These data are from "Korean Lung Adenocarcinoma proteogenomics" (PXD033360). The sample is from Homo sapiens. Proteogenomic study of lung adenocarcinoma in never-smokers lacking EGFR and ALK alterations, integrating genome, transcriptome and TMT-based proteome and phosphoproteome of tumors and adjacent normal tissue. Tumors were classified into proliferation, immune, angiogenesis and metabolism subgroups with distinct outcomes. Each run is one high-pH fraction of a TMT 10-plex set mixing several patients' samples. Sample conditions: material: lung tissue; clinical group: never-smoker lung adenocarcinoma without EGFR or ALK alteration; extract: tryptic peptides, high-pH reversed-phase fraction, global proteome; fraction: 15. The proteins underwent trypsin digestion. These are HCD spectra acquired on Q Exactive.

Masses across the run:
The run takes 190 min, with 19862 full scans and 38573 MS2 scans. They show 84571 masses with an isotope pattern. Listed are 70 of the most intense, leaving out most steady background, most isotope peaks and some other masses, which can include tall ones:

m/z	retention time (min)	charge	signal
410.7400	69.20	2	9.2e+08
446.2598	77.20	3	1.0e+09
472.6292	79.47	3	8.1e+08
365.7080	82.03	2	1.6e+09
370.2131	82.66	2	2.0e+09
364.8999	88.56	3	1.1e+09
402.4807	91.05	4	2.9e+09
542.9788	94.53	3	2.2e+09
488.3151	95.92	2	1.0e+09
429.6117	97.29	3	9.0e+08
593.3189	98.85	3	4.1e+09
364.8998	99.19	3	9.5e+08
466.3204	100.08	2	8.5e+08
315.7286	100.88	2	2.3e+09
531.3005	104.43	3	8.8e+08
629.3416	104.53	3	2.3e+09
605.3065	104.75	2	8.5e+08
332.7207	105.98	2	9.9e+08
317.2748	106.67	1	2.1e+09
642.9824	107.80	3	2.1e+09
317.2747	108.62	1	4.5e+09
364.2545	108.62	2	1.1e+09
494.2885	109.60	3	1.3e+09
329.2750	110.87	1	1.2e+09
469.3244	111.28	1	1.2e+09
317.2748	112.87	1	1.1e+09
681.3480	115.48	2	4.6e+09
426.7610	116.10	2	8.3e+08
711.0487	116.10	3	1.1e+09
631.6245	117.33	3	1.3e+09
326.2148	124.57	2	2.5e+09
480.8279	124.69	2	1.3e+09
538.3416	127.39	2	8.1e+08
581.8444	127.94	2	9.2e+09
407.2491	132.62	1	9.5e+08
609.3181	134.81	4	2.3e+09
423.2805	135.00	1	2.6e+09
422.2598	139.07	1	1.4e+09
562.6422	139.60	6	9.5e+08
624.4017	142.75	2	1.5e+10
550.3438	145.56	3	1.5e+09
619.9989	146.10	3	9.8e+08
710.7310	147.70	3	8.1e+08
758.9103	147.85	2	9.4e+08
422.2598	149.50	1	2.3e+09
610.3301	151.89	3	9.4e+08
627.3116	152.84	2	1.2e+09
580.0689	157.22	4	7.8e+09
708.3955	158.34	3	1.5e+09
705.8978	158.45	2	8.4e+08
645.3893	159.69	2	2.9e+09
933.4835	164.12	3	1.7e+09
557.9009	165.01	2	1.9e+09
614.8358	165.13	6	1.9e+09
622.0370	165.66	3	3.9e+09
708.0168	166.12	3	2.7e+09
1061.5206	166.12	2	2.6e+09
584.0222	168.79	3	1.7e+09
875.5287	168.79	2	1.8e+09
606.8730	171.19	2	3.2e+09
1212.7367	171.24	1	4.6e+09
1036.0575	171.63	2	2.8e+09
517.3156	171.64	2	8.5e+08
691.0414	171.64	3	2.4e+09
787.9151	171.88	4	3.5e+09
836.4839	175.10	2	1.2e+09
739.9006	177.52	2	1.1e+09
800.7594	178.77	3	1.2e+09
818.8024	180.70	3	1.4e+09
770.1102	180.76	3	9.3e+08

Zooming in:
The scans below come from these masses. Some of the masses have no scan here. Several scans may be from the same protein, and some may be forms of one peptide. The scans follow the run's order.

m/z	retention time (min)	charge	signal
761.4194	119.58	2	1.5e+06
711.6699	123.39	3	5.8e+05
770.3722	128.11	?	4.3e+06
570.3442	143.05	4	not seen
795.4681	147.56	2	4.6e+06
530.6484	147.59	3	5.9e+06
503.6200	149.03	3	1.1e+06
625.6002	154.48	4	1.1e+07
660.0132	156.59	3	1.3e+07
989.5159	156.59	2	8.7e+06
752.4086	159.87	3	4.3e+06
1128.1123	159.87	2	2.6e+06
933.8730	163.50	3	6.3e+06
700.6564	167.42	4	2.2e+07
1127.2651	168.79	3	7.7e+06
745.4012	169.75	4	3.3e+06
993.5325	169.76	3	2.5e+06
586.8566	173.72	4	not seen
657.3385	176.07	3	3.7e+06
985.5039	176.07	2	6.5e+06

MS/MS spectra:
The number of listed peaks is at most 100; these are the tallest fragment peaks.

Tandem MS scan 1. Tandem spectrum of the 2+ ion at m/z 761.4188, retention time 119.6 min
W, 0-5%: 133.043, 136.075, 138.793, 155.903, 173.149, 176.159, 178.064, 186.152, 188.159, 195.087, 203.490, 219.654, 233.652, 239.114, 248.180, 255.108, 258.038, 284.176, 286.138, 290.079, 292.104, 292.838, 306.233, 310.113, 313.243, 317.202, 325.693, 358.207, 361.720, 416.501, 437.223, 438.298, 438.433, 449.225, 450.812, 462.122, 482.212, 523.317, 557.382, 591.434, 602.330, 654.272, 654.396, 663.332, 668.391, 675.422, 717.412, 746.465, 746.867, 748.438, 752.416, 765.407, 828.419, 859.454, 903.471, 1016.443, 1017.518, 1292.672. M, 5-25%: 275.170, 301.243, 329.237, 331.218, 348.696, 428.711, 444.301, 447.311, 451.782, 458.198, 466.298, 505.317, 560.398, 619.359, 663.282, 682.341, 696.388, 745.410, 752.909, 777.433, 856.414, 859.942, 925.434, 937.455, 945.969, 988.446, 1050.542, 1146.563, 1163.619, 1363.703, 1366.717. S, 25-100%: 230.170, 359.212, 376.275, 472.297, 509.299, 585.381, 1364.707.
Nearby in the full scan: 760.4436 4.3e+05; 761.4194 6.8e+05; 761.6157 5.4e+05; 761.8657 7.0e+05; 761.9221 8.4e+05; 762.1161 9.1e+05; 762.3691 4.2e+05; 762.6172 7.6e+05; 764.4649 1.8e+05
Identified fragments: 376.275 y1 +K[TMT6plex], 505.317 y2 +E, 619.359 y3 +N, 777.433 y5 +GT, 937.455 y6 +C[Carbamidomethyl], 1050.542 y7 +L, 1163.619 y8 +I, 359.212 b1 +[TMT6plex]-E, 472.297 b2 +I, 585.381 b3 +L, 745.410 b4 +C[Carbamidomethyl], 903.471 b6 +GT, 1017.518 b7 +N, 1146.563 b8 +E, 602.330 y3-17, 331.218 a1, 444.301 a2, 557.382 a3, 717.412 a4, 752.416 precursor-18^2, 752.909 precursor-17^2, 133.043 imm C(cam), 230.170 cleaved tag
Potential peptides:
  [TMT6plex]-EILC[Carbamidomethyl]GTNEK[TMT6plex] (confidence 0.99)
Protein: Calcium-binding protein 39-like (CAB39L, Q9H9S4)

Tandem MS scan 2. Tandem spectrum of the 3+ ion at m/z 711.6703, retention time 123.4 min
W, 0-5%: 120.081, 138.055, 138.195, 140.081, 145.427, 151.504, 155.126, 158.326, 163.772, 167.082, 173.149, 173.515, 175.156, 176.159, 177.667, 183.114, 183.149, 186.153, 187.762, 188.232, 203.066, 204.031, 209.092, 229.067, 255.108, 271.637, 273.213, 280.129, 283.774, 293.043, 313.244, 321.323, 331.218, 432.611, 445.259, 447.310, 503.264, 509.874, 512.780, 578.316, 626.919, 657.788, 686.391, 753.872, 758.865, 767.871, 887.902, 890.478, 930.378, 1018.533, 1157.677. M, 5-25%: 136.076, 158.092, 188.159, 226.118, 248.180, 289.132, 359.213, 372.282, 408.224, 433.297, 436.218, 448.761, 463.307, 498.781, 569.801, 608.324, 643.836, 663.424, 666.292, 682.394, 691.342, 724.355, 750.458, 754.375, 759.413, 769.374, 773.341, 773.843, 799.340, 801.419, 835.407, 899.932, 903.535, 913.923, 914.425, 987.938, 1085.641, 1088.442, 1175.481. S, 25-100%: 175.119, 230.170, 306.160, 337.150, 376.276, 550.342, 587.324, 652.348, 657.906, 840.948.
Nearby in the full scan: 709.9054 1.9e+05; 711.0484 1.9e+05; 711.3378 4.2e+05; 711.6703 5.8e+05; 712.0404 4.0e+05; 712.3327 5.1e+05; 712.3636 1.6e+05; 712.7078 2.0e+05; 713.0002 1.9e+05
Identified fragments: 175.119 y1 +R, 306.160 y2 +M, 799.340 y6, 930.378 y7 +M, 1088.442 y9 +GT, 1175.481 y10 +S, 666.292 y11^2 +R, 773.341 y13^2 +VD, 359.213 b1 +[TMT6plex]-E, 587.324 b3 +ID, 686.391 b4 +V, 801.419 b5 +D, 724.355 b11^2, 767.871 b12^2 +S, 913.923 b14^2 +YE, 158.092 y1-17, 289.132 y2-17, 657.788 y11-17^2, 758.865 b12-18^2, 331.218 a1, 136.076 imm Y, 230.170 cleaved tag, 773.843 y13^2 M+1, 914.425 b14^2 M+1
Potential peptides:
  [TMT6plex]-EIDVDRSGTMNSYEMR with an M+1 precursor (confidence 0.99)
Protein: Calpain-2 catalytic subunit (CAPN2, P17655)

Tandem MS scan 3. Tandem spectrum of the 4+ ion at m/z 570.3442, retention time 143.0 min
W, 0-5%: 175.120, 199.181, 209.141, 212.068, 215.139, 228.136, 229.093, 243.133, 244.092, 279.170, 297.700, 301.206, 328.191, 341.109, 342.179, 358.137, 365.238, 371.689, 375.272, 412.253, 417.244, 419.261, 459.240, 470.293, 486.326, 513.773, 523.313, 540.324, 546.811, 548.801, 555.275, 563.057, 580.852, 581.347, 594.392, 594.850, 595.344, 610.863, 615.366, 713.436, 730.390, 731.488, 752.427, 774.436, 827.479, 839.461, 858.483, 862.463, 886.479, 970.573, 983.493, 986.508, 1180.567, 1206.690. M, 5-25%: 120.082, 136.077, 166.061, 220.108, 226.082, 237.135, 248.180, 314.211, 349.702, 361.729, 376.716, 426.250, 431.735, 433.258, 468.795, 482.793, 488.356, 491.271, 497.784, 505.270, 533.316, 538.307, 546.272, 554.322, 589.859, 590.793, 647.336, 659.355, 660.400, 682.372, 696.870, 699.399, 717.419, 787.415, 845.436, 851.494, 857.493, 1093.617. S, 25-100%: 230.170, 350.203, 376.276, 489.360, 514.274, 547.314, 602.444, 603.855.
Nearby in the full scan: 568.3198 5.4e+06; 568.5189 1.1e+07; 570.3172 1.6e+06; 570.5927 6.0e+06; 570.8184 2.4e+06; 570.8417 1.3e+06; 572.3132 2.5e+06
Identified fragments: 376.276 y1 +K[TMT6plex], 489.360 y2 +L, 602.444 y3 +L, 731.488 y4 +E, 237.135 b2 +VH, 594.392 b3 +K[TMT6plex], 297.700 b3^2, 361.729 b4^2 +Q, 851.494 b5 +E, 426.250 b5^2, 482.793 b6^2 +L, 1093.617 b7 +E, 547.314 b7^2, 603.855 b8^2 +L, 660.400 b9^2 +L, 717.419 b10^2 +N, 774.436 b11^2 +N, 417.244 b5-18^2, 538.307 b7-18^2, 594.850 b8-18^2, 595.344 b8-17^2, 209.141 a2, 215.139 int(EL-28), 226.082 int(NE-18), 228.136 int(LN), 229.093 int(NN), 243.133 int(EL), 244.092 int(NE), 342.179 int(LNN), 358.137 int(NNE), 486.326 int(K[TMT6plex]Q), 615.366 int(K[TMT6plex]QE), 752.427 int(HK[TMT6plex]QE), 230.170 cleaved tag
Potential peptides:
  VHK[TMT6plex]QELELLNNELLK[TMT6plex] (confidence 0.99)
Protein: Angiopoietin-related protein 2 (ANGPTL2, Q9UKU9)

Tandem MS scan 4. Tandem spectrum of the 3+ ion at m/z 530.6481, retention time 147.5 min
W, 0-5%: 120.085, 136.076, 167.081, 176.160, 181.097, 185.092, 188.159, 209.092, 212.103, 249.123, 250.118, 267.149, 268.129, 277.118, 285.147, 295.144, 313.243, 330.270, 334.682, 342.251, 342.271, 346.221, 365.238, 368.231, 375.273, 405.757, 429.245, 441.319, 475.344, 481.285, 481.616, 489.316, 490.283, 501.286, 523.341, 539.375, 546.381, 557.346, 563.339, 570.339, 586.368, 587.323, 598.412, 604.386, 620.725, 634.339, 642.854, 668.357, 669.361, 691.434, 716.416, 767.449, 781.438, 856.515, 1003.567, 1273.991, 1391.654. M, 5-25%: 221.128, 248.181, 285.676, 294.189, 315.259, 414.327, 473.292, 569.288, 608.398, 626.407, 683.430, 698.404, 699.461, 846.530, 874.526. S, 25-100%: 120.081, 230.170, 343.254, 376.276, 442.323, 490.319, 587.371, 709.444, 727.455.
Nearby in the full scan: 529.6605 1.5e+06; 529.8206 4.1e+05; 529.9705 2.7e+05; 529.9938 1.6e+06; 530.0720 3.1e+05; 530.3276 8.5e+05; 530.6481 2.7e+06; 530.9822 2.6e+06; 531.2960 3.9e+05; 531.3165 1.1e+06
Identified fragments: 376.276 y1 +K[TMT6plex], 490.319 y2 +N, 587.371 y3 +P, 294.189 y3^2, 716.416 y4 +E, 343.254 b1 +[TMT6plex]-L, 442.323 b2 +V, 539.375 b3 +P, 626.407 b4 +S, 727.455 b5 +T, 874.526 b6 +F, 1003.567 b7 +E, 473.292 y2-17, 570.339 y3-17, 285.676 y3-17^2, 698.404 y4-18, 608.398 b4-18, 709.444 b5-18, 856.515 b6-18, 315.259 a1, 414.327 a2, 598.412 a4, 699.461 a5, 846.530 a6, 167.081 int(PS-18), 185.092 int(PS), 212.103 int(PN), 221.128 int(TF-28), 249.123 int(TF), 277.118 int(FE), 120.081 imm F, 230.170 cleaved tag
Potential peptides:
  [TMT6plex]-LVPSTFEPNK[TMT6plex] (confidence 0.99)
Protein: Calpain-2 catalytic subunit (CAPN2, P17655)

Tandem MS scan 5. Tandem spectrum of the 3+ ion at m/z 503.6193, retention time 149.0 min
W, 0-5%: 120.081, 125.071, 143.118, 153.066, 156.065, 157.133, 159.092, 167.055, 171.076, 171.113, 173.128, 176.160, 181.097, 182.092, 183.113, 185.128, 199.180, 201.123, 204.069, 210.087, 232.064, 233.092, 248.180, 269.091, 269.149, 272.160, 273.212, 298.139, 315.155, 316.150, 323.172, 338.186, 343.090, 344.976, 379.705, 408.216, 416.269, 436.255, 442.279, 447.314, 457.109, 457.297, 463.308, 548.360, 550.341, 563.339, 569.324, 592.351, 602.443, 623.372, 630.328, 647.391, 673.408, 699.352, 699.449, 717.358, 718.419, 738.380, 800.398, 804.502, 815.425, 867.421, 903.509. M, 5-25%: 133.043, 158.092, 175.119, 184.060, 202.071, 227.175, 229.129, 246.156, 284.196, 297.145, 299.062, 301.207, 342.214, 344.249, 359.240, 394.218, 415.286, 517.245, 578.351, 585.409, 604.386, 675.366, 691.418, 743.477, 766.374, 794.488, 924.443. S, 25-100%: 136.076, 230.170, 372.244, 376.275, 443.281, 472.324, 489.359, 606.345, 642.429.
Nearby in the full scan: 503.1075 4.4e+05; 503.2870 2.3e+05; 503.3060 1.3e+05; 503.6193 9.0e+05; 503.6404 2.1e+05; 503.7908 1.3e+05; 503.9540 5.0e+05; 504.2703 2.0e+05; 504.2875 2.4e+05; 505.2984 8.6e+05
Identified fragments: 175.119 y1 +R, 246.156 y2 +A, 359.240 y3 +L, 472.324 y4 +L, 585.409 y5 +L, 642.429 y6 +G, 743.477 y7 +T, 903.509 y8 +C[Carbamidomethyl], 301.207 b1 +[TMT6plex]-A, 372.244 b2 +A, 443.281 b3 +A, 606.345 b4 +Y, 766.374 b5 +C[Carbamidomethyl], 867.421 b6 +T, 924.443 b7 +G, 158.092 y1-17, 229.129 y2-17, 342.214 y3-17, 273.212 a1, 344.249 a2, 415.286 a3, 578.351 a4, 738.380 a5, 143.118 int(GL-28), 157.133 int(LA-28), 171.113 int(GL), 185.128 int(LA), 199.180 int(LL-28), 227.175 int(LL), 272.160 int(TGL), 284.196 int(GLL), 133.043 imm C(cam), 136.076 imm Y, 230.170 cleaved tag
Potential peptides:
  [TMT6plex]-AAAYC[Carbamidomethyl]TGLLLAR (confidence 0.99)
Protein: Large ribosomal subunit protein uL18 (RPL5, P46777)

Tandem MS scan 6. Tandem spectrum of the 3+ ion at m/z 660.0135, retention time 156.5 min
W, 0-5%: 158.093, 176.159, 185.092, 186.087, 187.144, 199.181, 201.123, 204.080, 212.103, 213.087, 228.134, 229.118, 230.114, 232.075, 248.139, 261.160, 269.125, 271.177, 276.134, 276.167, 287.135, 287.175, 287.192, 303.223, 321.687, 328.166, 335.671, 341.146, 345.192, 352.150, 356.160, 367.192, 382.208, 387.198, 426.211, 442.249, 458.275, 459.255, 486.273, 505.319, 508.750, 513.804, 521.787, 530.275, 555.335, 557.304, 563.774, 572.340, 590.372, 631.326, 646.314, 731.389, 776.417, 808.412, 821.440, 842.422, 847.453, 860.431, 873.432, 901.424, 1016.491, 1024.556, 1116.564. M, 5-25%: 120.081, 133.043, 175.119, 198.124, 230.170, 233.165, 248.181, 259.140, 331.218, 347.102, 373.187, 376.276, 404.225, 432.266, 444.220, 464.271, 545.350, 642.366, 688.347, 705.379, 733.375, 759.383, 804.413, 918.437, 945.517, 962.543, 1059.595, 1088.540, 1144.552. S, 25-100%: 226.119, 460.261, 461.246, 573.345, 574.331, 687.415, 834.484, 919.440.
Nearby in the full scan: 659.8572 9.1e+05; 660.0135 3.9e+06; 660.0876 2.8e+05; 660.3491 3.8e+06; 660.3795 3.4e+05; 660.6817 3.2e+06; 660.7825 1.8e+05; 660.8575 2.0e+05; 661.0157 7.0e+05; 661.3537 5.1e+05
Identified fragments: 175.119 y1 +R, 276.167 y2 +T, 404.225 y4 +GA, 461.246 y5 +G, 574.331 y6 +I, 687.415 y7 +I, 834.484 y8 +F, 962.543 y9 +Q, 1059.595 y10 +P, 331.218 b1 +[TMT6plex]-T, 460.261 b2 +E, 573.345 b3 +I, 733.375 b4 +C[Carbamidomethyl], 804.413 b5 +A, 919.440 b6 +D, 1016.491 b7 +P, 1144.552 b8 +Q, 158.093 y1-17, 259.140 y2-17, 387.198 y4-17, 444.220 y5-17, 557.304 y6-17, 945.517 y9-17, 521.787 y10-17^2, 442.249 b2-18, 555.335 b3-18, 901.424 b6-18, 303.223 a1, 432.266 a2, 545.350 a3, 705.379 a4, 776.417 a5, 185.092 int(DP-28), 186.087 int(GGA), 198.124 int(PQ-28), 204.080 int(C[Carbamidomethyl]A-28), 212.103 int(GAT-18), 213.087 int(DP), 226.119 int(PQ), 228.134 int(IGG), 230.114 int(GAT), 232.075 int(C[Carbamidomethyl]A), 233.165 int(FI-28), 248.139 int(QF-28), 261.160 int(FI), 276.134 int(QF), 287.135 int(GGAT), 341.146 int(DPQ), 347.102 int(C[Carbamidomethyl]AD), 373.187 int(PQF), 486.273 int(PQFI), 120.081 imm F, 133.043 imm C(cam), 230.170 cleaved tag
Potential peptides:
  [TMT6plex]-TEIC[Carbamidomethyl]ADPQFIIGGATR (confidence 0.99)
Protein: Calpain-2 catalytic subunit (CAPN2, P17655)

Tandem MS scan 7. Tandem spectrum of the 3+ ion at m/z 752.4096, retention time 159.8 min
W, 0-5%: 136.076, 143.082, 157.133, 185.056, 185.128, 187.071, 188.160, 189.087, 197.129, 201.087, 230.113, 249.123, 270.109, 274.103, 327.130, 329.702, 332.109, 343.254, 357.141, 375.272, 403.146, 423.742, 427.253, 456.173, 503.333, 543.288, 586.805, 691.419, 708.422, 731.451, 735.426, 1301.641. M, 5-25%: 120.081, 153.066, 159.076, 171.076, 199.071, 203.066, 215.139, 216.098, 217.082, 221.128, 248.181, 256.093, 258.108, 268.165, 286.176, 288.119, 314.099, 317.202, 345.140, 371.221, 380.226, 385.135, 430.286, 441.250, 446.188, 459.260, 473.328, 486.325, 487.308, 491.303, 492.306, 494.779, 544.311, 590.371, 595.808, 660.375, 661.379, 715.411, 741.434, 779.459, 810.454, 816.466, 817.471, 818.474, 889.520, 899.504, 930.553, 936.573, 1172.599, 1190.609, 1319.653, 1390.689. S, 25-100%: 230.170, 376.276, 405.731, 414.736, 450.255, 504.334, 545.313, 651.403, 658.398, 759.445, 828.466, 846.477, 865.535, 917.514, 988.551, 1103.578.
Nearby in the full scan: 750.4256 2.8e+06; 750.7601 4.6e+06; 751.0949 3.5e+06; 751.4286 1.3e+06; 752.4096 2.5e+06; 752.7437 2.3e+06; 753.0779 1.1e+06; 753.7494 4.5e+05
Identified fragments: 376.276 y1 +K[TMT6plex], 504.334 y2 +Q, 651.403 y3 +F, 865.535 y5 +IT, 936.573 y6 +A, 317.202 b1 +[TMT6plex]-S, 430.286 b2 +I, 545.313 b3 +D, 658.398 b4 +I, 759.445 b5 +T, 846.477 b6 +S, 917.514 b7 +A, 988.551 b8 +A, 1103.578 b9 +D, 1190.609 b10 +S, 1319.653 b11 +E, 1390.689 b12 +A, 486.325 y2-18, 487.308 y2-17, 735.426 y4-17, 741.434 b5-18, 828.466 b6-18, 899.504 b7-18, 1172.599 b10-18, 1301.641 b11-18, 731.451 a5, 889.520 a7, 143.082 int(AA), 157.133 int(AI-28), 159.076 int(SA), 171.076 int(TS-18), 185.056 int(DS-18), 185.128 int(AI), 187.071 int(AD), 189.087 int(TS), 197.129 int(IT-18), 199.071 int(SE-18), 201.087 int(EA), 203.066 int(DS), 215.139 int(IT), 217.082 int(SE), 221.128 int(TF-28), 230.113 int(SAA), 249.123 int(TF), 256.093 int(ADS-18), 258.108 int(AAD), 268.165 int(AIT-18), 270.109 int(SEA-18), 274.103 int(ADS), 286.176 int(AIT), 288.119 int(SEA), 314.099 int(DSE-18), 332.109 int(DSE), 345.140 int(SAAD), 403.146 int(ADSE), 120.081 imm F, 230.170 cleaved tag
Potential peptides:
  [TMT6plex]-SIDITSAADSEAITFQK[TMT6plex] (confidence 0.99)
Protein: Calpain-2 catalytic subunit (CAPN2, P17655)

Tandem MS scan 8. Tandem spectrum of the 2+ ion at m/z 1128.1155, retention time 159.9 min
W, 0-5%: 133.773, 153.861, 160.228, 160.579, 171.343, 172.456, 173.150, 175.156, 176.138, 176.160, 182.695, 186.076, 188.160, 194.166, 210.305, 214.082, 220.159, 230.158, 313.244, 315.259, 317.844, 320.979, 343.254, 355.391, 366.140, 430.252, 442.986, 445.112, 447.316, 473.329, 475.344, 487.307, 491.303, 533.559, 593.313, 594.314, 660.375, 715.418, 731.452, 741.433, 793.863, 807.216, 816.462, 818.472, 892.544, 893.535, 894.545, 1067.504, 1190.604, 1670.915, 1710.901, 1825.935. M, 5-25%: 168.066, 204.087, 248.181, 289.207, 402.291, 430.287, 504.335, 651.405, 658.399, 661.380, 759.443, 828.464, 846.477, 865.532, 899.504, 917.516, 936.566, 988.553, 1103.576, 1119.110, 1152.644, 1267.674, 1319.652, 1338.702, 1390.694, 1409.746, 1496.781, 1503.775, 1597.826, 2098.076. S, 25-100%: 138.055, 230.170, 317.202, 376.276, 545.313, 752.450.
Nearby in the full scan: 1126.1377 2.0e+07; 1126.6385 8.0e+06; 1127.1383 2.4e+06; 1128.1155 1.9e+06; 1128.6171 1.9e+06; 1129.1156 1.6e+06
The same neutral mass as scan 7, in a different charge state and at about the same time. The peaks in common include scan 7's b10, b11, b12, y1, y2, y3, y5 and y6.
Identified fragments: 376.276 y1 +K[TMT6plex], 504.335 y2 +Q, 651.405 y3 +F, 752.450 y4 +T, 865.532 y5 +I, 936.566 y6 +A, 1152.644 y8 +SE, 1267.674 y9 +D, 1338.702 y10 +A, 1409.746 y11 +A, 1496.781 y12 +S, 1597.826 y13 +T, 1710.901 y14 +I, 1825.935 y15 +D, 317.202 b1 +[TMT6plex]-S, 430.287 b2 +I, 545.313 b3 +D, 658.399 b4 +I, 759.443 b5 +T, 846.477 b6 +S, 917.516 b7 +A, 988.553 b8 +A, 1103.576 b9 +D, 1190.604 b10 +S, 1319.652 b11 +E, 1390.694 b12 +A, 1503.775 b13 +I, 487.307 y2-17, 741.433 b5-18, 828.464 b6-18, 899.504 b7-18, 289.207 a1, 402.291 a2, 731.452 a5, 1119.110 precursor-18^2, 230.170 cleaved tag
Potential peptides:
  [TMT6plex]-SIDITSAADSEAITFQK[TMT6plex] (confidence 0.99)
Protein: Calpain-2 catalytic subunit (CAPN2, P17655)

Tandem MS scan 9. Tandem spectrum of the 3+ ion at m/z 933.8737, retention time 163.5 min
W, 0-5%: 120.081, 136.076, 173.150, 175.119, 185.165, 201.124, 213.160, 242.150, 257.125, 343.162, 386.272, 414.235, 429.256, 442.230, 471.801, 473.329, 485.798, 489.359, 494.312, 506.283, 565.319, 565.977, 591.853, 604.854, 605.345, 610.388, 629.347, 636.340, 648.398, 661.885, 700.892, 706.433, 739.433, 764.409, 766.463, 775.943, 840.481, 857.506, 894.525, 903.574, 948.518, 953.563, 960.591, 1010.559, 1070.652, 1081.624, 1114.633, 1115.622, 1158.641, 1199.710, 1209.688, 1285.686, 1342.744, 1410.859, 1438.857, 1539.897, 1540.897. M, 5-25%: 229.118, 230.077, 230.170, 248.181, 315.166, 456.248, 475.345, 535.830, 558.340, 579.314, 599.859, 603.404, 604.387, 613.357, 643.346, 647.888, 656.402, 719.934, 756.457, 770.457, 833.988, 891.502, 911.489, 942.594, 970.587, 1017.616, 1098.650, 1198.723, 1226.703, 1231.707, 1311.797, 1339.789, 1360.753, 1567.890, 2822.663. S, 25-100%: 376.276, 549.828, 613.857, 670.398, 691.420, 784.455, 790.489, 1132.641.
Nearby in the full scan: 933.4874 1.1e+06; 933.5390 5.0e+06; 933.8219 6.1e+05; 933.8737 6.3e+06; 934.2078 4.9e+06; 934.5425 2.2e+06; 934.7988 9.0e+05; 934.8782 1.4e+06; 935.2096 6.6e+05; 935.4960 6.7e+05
Identified fragments: 376.276 y1 +K[TMT6plex], 475.345 y2 +V, 604.387 y3 +E, 691.420 y4 +S, 790.489 y5 +V, 903.574 y6 +I, 960.591 y7 +G, 1017.616 y8 +G, 1132.641 y9 +D, 1231.707 y10 +V, 1360.753 y11 +E, 386.272 b1 +[TMT6plex]-R, 756.457 b4 +QIE, 857.506 b5 +T, 429.256 b5^2, 970.587 b6 +L, 485.798 b6^2, 1098.650 b7 +Q, 549.828 b7^2, 1226.703 b8 +Q, 613.857 b8^2, 1339.789 b9 +L, 670.398 b9^2, 1438.857 b10 +V, 719.934 b10^2, 1567.890 b11 +E, 784.455 b11^2, 833.988 b12^2 +V, 891.502 b13^2 +D, 948.518 b15^2 +GG, 1114.633 y9-18, 1115.622 y9-17, 1342.744 y11-18, 610.388 b3-17, 739.433 b4-17, 840.481 b5-17, 953.563 b6-17, 1081.624 b7-17, 1209.688 b8-17, 604.854 b8-18^2, 605.345 b8-17^2, 661.885 b9-17^2, 775.943 b11-17^2, 942.594 a6, 1070.652 a7, 1311.797 a9, 1410.859 a10, 1539.897 a11, 185.165 int(LV-28), 201.124 int(VE-28), 213.160 int(LV), 229.118 int(VE), 230.077 int(DGG), 242.150 int(QI), 257.125 int(QQ), 343.162 int(DGGI), 230.170 cleaved tag, 1540.897 a11 M+1
Potential peptides:
  [TMT6plex]-RQIETLQQLVEVDGGIVSEVK[TMT6plex] with an M+1 precursor (confidence 0.99)
Protein: Angiopoietin-related protein 2 (ANGPTL2, Q9UKU9)

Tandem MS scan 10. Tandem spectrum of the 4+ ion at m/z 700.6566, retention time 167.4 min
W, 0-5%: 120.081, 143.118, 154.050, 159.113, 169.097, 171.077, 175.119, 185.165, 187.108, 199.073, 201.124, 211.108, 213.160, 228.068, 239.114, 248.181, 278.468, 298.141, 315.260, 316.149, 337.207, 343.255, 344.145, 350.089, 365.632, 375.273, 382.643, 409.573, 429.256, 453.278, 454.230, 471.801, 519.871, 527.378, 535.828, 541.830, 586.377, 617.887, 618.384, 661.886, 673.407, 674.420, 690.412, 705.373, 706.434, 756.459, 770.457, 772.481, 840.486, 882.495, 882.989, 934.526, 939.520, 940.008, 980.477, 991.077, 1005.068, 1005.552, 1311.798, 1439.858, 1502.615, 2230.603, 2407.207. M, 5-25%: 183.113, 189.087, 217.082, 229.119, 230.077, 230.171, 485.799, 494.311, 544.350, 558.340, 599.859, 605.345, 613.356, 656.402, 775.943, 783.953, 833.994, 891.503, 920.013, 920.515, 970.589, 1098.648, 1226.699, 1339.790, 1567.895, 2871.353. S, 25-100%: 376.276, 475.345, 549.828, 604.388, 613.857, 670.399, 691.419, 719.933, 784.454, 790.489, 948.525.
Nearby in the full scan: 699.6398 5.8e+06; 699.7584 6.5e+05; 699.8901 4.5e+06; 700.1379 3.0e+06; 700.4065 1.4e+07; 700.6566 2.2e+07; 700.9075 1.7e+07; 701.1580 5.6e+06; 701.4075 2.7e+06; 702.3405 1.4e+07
Identified fragments: 376.276 y1 +K[TMT6plex], 475.345 y2 +V, 604.388 y3 +E, 691.419 y4 +S, 790.489 y5 +V, 756.459 b4, 429.256 b5^2 +T, 970.589 b6 +L, 485.799 b6^2, 1098.648 b7 +Q, 549.828 b7^2, 1226.699 b8 +Q, 613.857 b8^2, 1339.790 b9 +L, 670.399 b9^2, 719.933 b10^2 +V, 1567.895 b11 +E, 784.454 b11^2, 833.994 b12^2 +V, 891.503 b13^2 +D, 920.013 b14^2 +G, 948.525 b15^2 +G, 1005.068 b16^2 +I, 586.377 y3-18, 673.407 y4-18, 337.207 y4-18^2, 772.481 y5-18, 840.486 b5-17, 605.345 b8-17^2, 661.886 b9-17^2, 775.943 b11-17^2, 882.495 b13-18^2, 882.989 b13-17^2, 939.520 b15-18^2, 940.008 b15-17^2, 1311.798 a9, 159.113 int(VS-28), 169.097 int(VS-18), 185.165 int(LV-28), 187.108 int(VS), 189.087 int(SE-28), 199.073 int(SE-18), 201.124 int(VE-28), 211.108 int(VE-18), 213.160 int(LV), 217.082 int(SE), 229.119 int(VE), 230.077 int(DGG), 298.141 int(VSE-18), 316.149 int(VSE), 344.145 int(EVD), 230.171 cleaved tag, 920.515 b14^2 M+1
Potential peptides:
  [TMT6plex]-RQIETLQQLVEVDGGIVSEVK[TMT6plex] with an M+1 precursor (confidence 0.99)
Protein: Angiopoietin-related protein 2 (ANGPTL2, Q9UKU9)

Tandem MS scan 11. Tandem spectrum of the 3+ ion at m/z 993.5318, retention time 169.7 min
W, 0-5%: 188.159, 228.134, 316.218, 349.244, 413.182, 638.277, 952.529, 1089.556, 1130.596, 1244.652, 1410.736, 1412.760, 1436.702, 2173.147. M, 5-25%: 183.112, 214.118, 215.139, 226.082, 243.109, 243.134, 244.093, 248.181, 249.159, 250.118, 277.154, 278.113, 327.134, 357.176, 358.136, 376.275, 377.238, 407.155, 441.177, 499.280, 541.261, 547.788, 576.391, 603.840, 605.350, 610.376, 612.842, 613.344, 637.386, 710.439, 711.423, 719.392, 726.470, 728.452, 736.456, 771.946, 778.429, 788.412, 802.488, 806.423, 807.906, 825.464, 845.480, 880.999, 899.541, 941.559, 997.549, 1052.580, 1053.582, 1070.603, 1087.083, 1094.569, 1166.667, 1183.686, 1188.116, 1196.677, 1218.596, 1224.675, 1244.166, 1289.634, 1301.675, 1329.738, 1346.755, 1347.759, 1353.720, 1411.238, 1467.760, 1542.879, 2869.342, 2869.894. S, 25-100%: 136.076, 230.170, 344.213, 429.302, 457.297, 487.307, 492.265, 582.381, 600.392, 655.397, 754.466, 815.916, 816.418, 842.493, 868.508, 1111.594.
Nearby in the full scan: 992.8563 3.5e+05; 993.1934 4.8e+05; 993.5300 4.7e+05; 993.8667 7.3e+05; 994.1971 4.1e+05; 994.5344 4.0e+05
Identified fragments: 376.275 y1 +K[TMT6plex], 576.391 y3 +SL, 802.488 y5 +PE, 899.541 y6 +P, 1346.755 y9 +YRQ, 1542.879 y11 +PV, 771.946 y11^2, 845.480 y12^2 +F, 880.999 y13^2 +A, 2173.147 y16 +PWE, 1087.083 y16^2, 1130.596 y17^2 +S, 1244.166 y19^2 +LN, 1301.675 y20^2 +D, 377.238 b1 +[TMT6plex]-F, 492.265 b2 +D, 605.350 b3 +L, 719.392 b4 +N, 806.423 b5 +S, 1089.556 b7 +PW, 1218.596 b8 +E, 1289.634 b9 +A, 1436.702 b10 +F, 344.213 y4-18^2, 1166.667 y8-17, 1329.738 y9-17, 788.412 b5-18, 349.244 a1, 778.429 a5, 413.182 int(PWE), 136.076 imm Y, 230.170 cleaved tag, 1347.759 y9 M+1
Potential peptides:
  [TMT6plex]-FDLNSPWEAFPVYRQPPESLK[TMT6plex] (confidence 0.99)
Protein: NADH dehydrogenase [ubiquinone] iron-sulfur protein 3, mitochondrial (NDUFS3, O75489)

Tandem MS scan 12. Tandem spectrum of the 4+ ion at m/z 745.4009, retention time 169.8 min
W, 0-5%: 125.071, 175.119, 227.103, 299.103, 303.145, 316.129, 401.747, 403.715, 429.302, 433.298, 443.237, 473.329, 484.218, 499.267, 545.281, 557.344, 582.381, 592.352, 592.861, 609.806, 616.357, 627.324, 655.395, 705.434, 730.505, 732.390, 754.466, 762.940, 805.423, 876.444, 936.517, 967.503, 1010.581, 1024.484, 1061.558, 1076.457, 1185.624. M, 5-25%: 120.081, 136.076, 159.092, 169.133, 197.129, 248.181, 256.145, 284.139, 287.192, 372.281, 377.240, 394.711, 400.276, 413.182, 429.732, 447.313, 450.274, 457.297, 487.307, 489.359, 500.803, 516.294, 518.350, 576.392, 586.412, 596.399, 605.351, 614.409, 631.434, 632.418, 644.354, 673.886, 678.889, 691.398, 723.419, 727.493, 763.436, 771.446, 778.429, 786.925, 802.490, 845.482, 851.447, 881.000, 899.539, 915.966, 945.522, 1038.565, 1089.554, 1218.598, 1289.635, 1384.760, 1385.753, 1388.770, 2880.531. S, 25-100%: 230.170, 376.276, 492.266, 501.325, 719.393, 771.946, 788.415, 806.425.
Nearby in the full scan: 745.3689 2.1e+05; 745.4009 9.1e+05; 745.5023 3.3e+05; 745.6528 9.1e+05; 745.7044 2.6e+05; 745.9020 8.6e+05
The same neutral mass as scan 11, at another charge and at about the same time. Recurring here: that scan's b9, y1, y3, y5, y6, y11^2, y12^2 and y13^2.
Identified fragments: 376.276 y1 +K[TMT6plex], 489.359 y2 +L, 576.392 y3 +S, 705.434 y4 +E, 802.490 y5 +P, 401.747 y5^2, 899.539 y6 +P, 450.274 y6^2, 592.352 y8^2 +RQ, 673.886 y9^2 +Y, 723.419 y10^2 +V, 771.946 y11^2 +P, 845.482 y12^2 +F, 881.000 y13^2 +A, 945.522 y14^2 +E, 1038.565 y15^2 +W, 377.240 b1 +[TMT6plex]-F, 492.266 b2 +D, 605.351 b3 +L, 719.393 b4 +N, 806.425 b5 +S, 1089.554 b7 +PW, 1218.598 b8 +E, 1289.635 b9 +A, 1010.581 y7-17, 762.940 y11-18^2, 763.436 y11-17^2, 936.517 y14-18^2, 788.415 b5-18, 967.503 b14-18^2, 691.398 a4, 778.429 a5, 1061.558 a7, 169.133 int(PV-28), 197.129 int(PV), 227.103 int(PE), 256.145 int(PW-28), 284.139 int(PW), 316.129 int(WE), 413.182 int(PWE), 484.218 int(PWEA), 516.294 int(PVYR), 545.281 int(YRQP), 644.354 int(PVYRQ), 120.081 imm F, 136.076 imm Y, 159.092 imm W, 230.170 cleaved tag
Potential peptides:
  [TMT6plex]-FDLNSPWEAFPVYRQPPESLK[TMT6plex] (confidence 0.99)
Protein: NADH dehydrogenase [ubiquinone] iron-sulfur protein 3, mitochondrial (NDUFS3, O75489)

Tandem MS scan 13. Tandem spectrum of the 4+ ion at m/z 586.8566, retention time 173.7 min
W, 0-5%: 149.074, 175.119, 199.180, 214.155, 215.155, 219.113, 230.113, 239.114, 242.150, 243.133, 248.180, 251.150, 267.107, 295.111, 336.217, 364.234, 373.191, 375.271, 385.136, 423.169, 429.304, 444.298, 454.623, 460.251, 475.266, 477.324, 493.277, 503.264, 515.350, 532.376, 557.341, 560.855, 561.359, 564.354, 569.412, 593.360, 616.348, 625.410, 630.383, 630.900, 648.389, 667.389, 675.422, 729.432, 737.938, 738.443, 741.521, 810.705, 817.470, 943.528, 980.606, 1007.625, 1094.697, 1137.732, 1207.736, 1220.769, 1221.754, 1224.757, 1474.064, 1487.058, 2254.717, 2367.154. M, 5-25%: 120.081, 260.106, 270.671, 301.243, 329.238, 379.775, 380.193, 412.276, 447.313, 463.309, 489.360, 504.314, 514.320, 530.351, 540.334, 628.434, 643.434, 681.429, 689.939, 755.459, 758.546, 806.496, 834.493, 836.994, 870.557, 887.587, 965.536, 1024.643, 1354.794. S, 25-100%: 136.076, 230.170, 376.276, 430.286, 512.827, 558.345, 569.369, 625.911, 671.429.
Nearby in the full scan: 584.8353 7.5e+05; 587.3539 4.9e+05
Identified fragments: 376.276 y1 +K[TMT6plex], 532.376 y2 +R, 758.546 y4 +II, 379.775 y4^2, 887.587 y5 +E, 444.298 y5^2, 1024.643 y6 +H, 512.827 y6^2, 1137.732 y7 +L, 569.369 y7^2, 625.911 y8^2 +L, 689.939 y9^2 +Q, 755.459 y10^2 +M, 836.994 y11^2 +Y, 329.238 b1 +[TMT6plex]-V, 430.286 b2 +T, 558.345 b3 +Q, 671.429 b4 +L, 834.493 b5 +Y, 965.536 b6 +M, 515.350 y2-17, 628.434 y3-17, 741.521 y4-17, 870.557 y5-17, 1007.625 y6-17, 504.314 y6-17^2, 560.855 y7-17^2, 681.429 y9-17^2, 412.276 b2-18, 540.334 b3-18, 817.470 b5-17, 301.243 a1, 530.351 a3, 643.434 a4, 806.496 a5, 214.155 int(QL-28), 230.113 int(TQ), 239.114 int(HE-28), 242.150 int(QL), 243.133 int(EI), 251.150 int(LH), 260.106 int(MQ), 267.107 int(HE), 295.111 int(YM), 364.234 int(LLH), 373.191 int(MQL), 380.193 int(LHE), 423.169 int(YMQ), 493.277 int(LLHE), 136.076 imm Y, 230.170 cleaved tag, 561.359 y7-17^2 M+1
Potential peptides:
  [TMT6plex]-VTQLYMQLLHEIIRK[TMT6plex] with an M+1 precursor (confidence 0.99)
Protein: Angiopoietin-related protein 2 (ANGPTL2, Q9UKU9) (or a close relative)

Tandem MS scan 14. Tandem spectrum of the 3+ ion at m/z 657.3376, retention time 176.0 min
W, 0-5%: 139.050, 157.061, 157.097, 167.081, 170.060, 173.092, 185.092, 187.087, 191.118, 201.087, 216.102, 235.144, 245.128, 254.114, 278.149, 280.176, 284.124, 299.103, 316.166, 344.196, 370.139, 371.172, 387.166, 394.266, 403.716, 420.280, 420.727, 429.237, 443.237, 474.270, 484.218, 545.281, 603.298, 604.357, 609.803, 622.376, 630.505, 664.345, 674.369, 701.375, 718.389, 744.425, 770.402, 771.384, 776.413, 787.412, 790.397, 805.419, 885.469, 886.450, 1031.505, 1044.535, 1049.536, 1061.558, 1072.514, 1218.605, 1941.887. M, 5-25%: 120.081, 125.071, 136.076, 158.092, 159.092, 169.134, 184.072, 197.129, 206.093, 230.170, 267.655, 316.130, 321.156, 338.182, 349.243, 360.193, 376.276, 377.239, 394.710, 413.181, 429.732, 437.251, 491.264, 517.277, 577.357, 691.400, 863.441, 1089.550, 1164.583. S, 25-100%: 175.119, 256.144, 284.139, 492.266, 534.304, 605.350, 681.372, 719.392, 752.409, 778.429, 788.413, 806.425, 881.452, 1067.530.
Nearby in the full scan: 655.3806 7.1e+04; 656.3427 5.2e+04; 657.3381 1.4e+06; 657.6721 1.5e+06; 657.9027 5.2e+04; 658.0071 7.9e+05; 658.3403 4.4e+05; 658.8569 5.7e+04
Against scan 11, the neutral mass is about 1008.58 Da lighter. Shared peaks include scan 11's b1, b2, b3, b4, b5, b7 and b8. Shifted by that mass, divided by the ion's charge: that scan's y9 to 338.182 (y2 here), y11 to 534.304 (y4 here), y11^2 to 267.655 (y4^2 here), y16 to 1164.583 (y9 here).
Identified fragments: 175.119 y1 +R, 338.182 y2 +Y, 437.251 y3 +V, 534.304 y4 +P, 267.655 y4^2, 681.372 y5 +F, 752.409 y6 +A, 881.452 y7 +E, 1067.530 y8 +W, 1164.583 y9 +P, 377.239 b1 +[TMT6plex]-F, 492.266 b2 +D, 605.350 b3 +L, 719.392 b4 +N, 806.425 b5 +S, 1089.550 b7 +PW, 1218.605 b8 +E, 158.092 y1-17, 321.156 y2-17, 517.277 y4-17, 664.345 y5-17, 863.441 y7-18, 701.375 b4-18, 788.413 b5-18, 885.469 b6-18, 886.450 b6-17, 349.243 a1, 577.357 a3, 691.400 a4, 778.429 a5, 1061.558 a7, 157.097 int(SP-28), 167.081 int(SP-18), 169.134 int(PV-28), 173.092 int(EA-28), 185.092 int(SP), 197.129 int(PV), 201.087 int(EA), 245.128 int(FP), 256.144 int(PW-28), 284.139 int(PW), 316.130 int(WE), 316.166 int(AFP), 344.196 int(FPV), 360.193 int(PVY), 371.172 int(SPW), 387.166 int(WEA), 413.181 int(PWE), 484.218 int(PWEA), 120.081 imm F, 136.076 imm Y, 159.092 imm W, 230.170 cleaved tag
Potential peptides:
  [TMT6plex]-FDLNSPWEAFPVYR (confidence 0.99)
Protein: NADH dehydrogenase [ubiquinone] iron-sulfur protein 3, mitochondrial (NDUFS3, O75489)

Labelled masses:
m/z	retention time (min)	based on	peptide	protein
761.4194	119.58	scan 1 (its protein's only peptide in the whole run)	[TMT6plex]-EILC[Carbamidomethyl]GTNEK[TMT6plex]	CAB39L (rests on one peptide)
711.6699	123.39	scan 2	[TMT6plex]-EIDVDRSGTMNSYEMR with an M+1 precursor	CAPN2
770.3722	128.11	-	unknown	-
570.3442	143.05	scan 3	VHK[TMT6plex]QELELLNNELLK[TMT6plex]	ANGPTL2
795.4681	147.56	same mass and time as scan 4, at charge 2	[TMT6plex]-LVPSTFEPNK[TMT6plex]	CAPN2
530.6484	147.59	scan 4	[TMT6plex]-LVPSTFEPNK[TMT6plex]	CAPN2
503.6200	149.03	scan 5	[TMT6plex]-AAAYC[Carbamidomethyl]TGLLLAR	RPL5
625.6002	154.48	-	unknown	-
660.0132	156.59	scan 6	[TMT6plex]-TEIC[Carbamidomethyl]ADPQFIIGGATR	CAPN2
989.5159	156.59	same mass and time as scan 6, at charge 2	[TMT6plex]-TEIC[Carbamidomethyl]ADPQFIIGGATR	CAPN2
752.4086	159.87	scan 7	[TMT6plex]-SIDITSAADSEAITFQK[TMT6plex]	CAPN2
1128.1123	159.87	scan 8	[TMT6plex]-SIDITSAADSEAITFQK[TMT6plex]	CAPN2
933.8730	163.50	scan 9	[TMT6plex]-RQIETLQQLVEVDGGIVSEVK[TMT6plex] with an M+1 precursor	ANGPTL2
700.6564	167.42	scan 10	[TMT6plex]-RQIETLQQLVEVDGGIVSEVK[TMT6plex] with an M+1 precursor	ANGPTL2
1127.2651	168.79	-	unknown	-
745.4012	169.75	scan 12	[TMT6plex]-FDLNSPWEAFPVYRQPPESLK[TMT6plex]	NDUFS3
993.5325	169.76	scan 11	[TMT6plex]-FDLNSPWEAFPVYRQPPESLK[TMT6plex]	NDUFS3
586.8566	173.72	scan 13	[TMT6plex]-VTQLYMQLLHEIIRK[TMT6plex] with an M+1 precursor	ANGPTL2 (or a close relative)
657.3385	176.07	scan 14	[TMT6plex]-FDLNSPWEAFPVYR	NDUFS3
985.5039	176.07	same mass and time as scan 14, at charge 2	[TMT6plex]-FDLNSPWEAFPVYR	NDUFS3

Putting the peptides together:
- Scans 2, 4, 6, 7 and 8: 4 peptides of Calpain-2 catalytic subunit (CAPN2, P17655). These scans cover residues 79-94, 241-257, 484-493 and 613-628 of its 700 residues.
- Scans 3, 9, 10 and 13: 3 peptides of Angiopoietin-related protein 2 (ANGPTL2, Q9UKU9). These scans cover residues 84-98, 101-121 and 134-148 of its 493 residues. 1 of the peptides could also come from a close relative.
- Scans 11, 12 and 14: 2 peptides of NADH dehydrogenase [ubiquinone] iron-sulfur protein 3, mitochondrial (NDUFS3, O75489). These scans cover residues 233-253 of its 264 residues.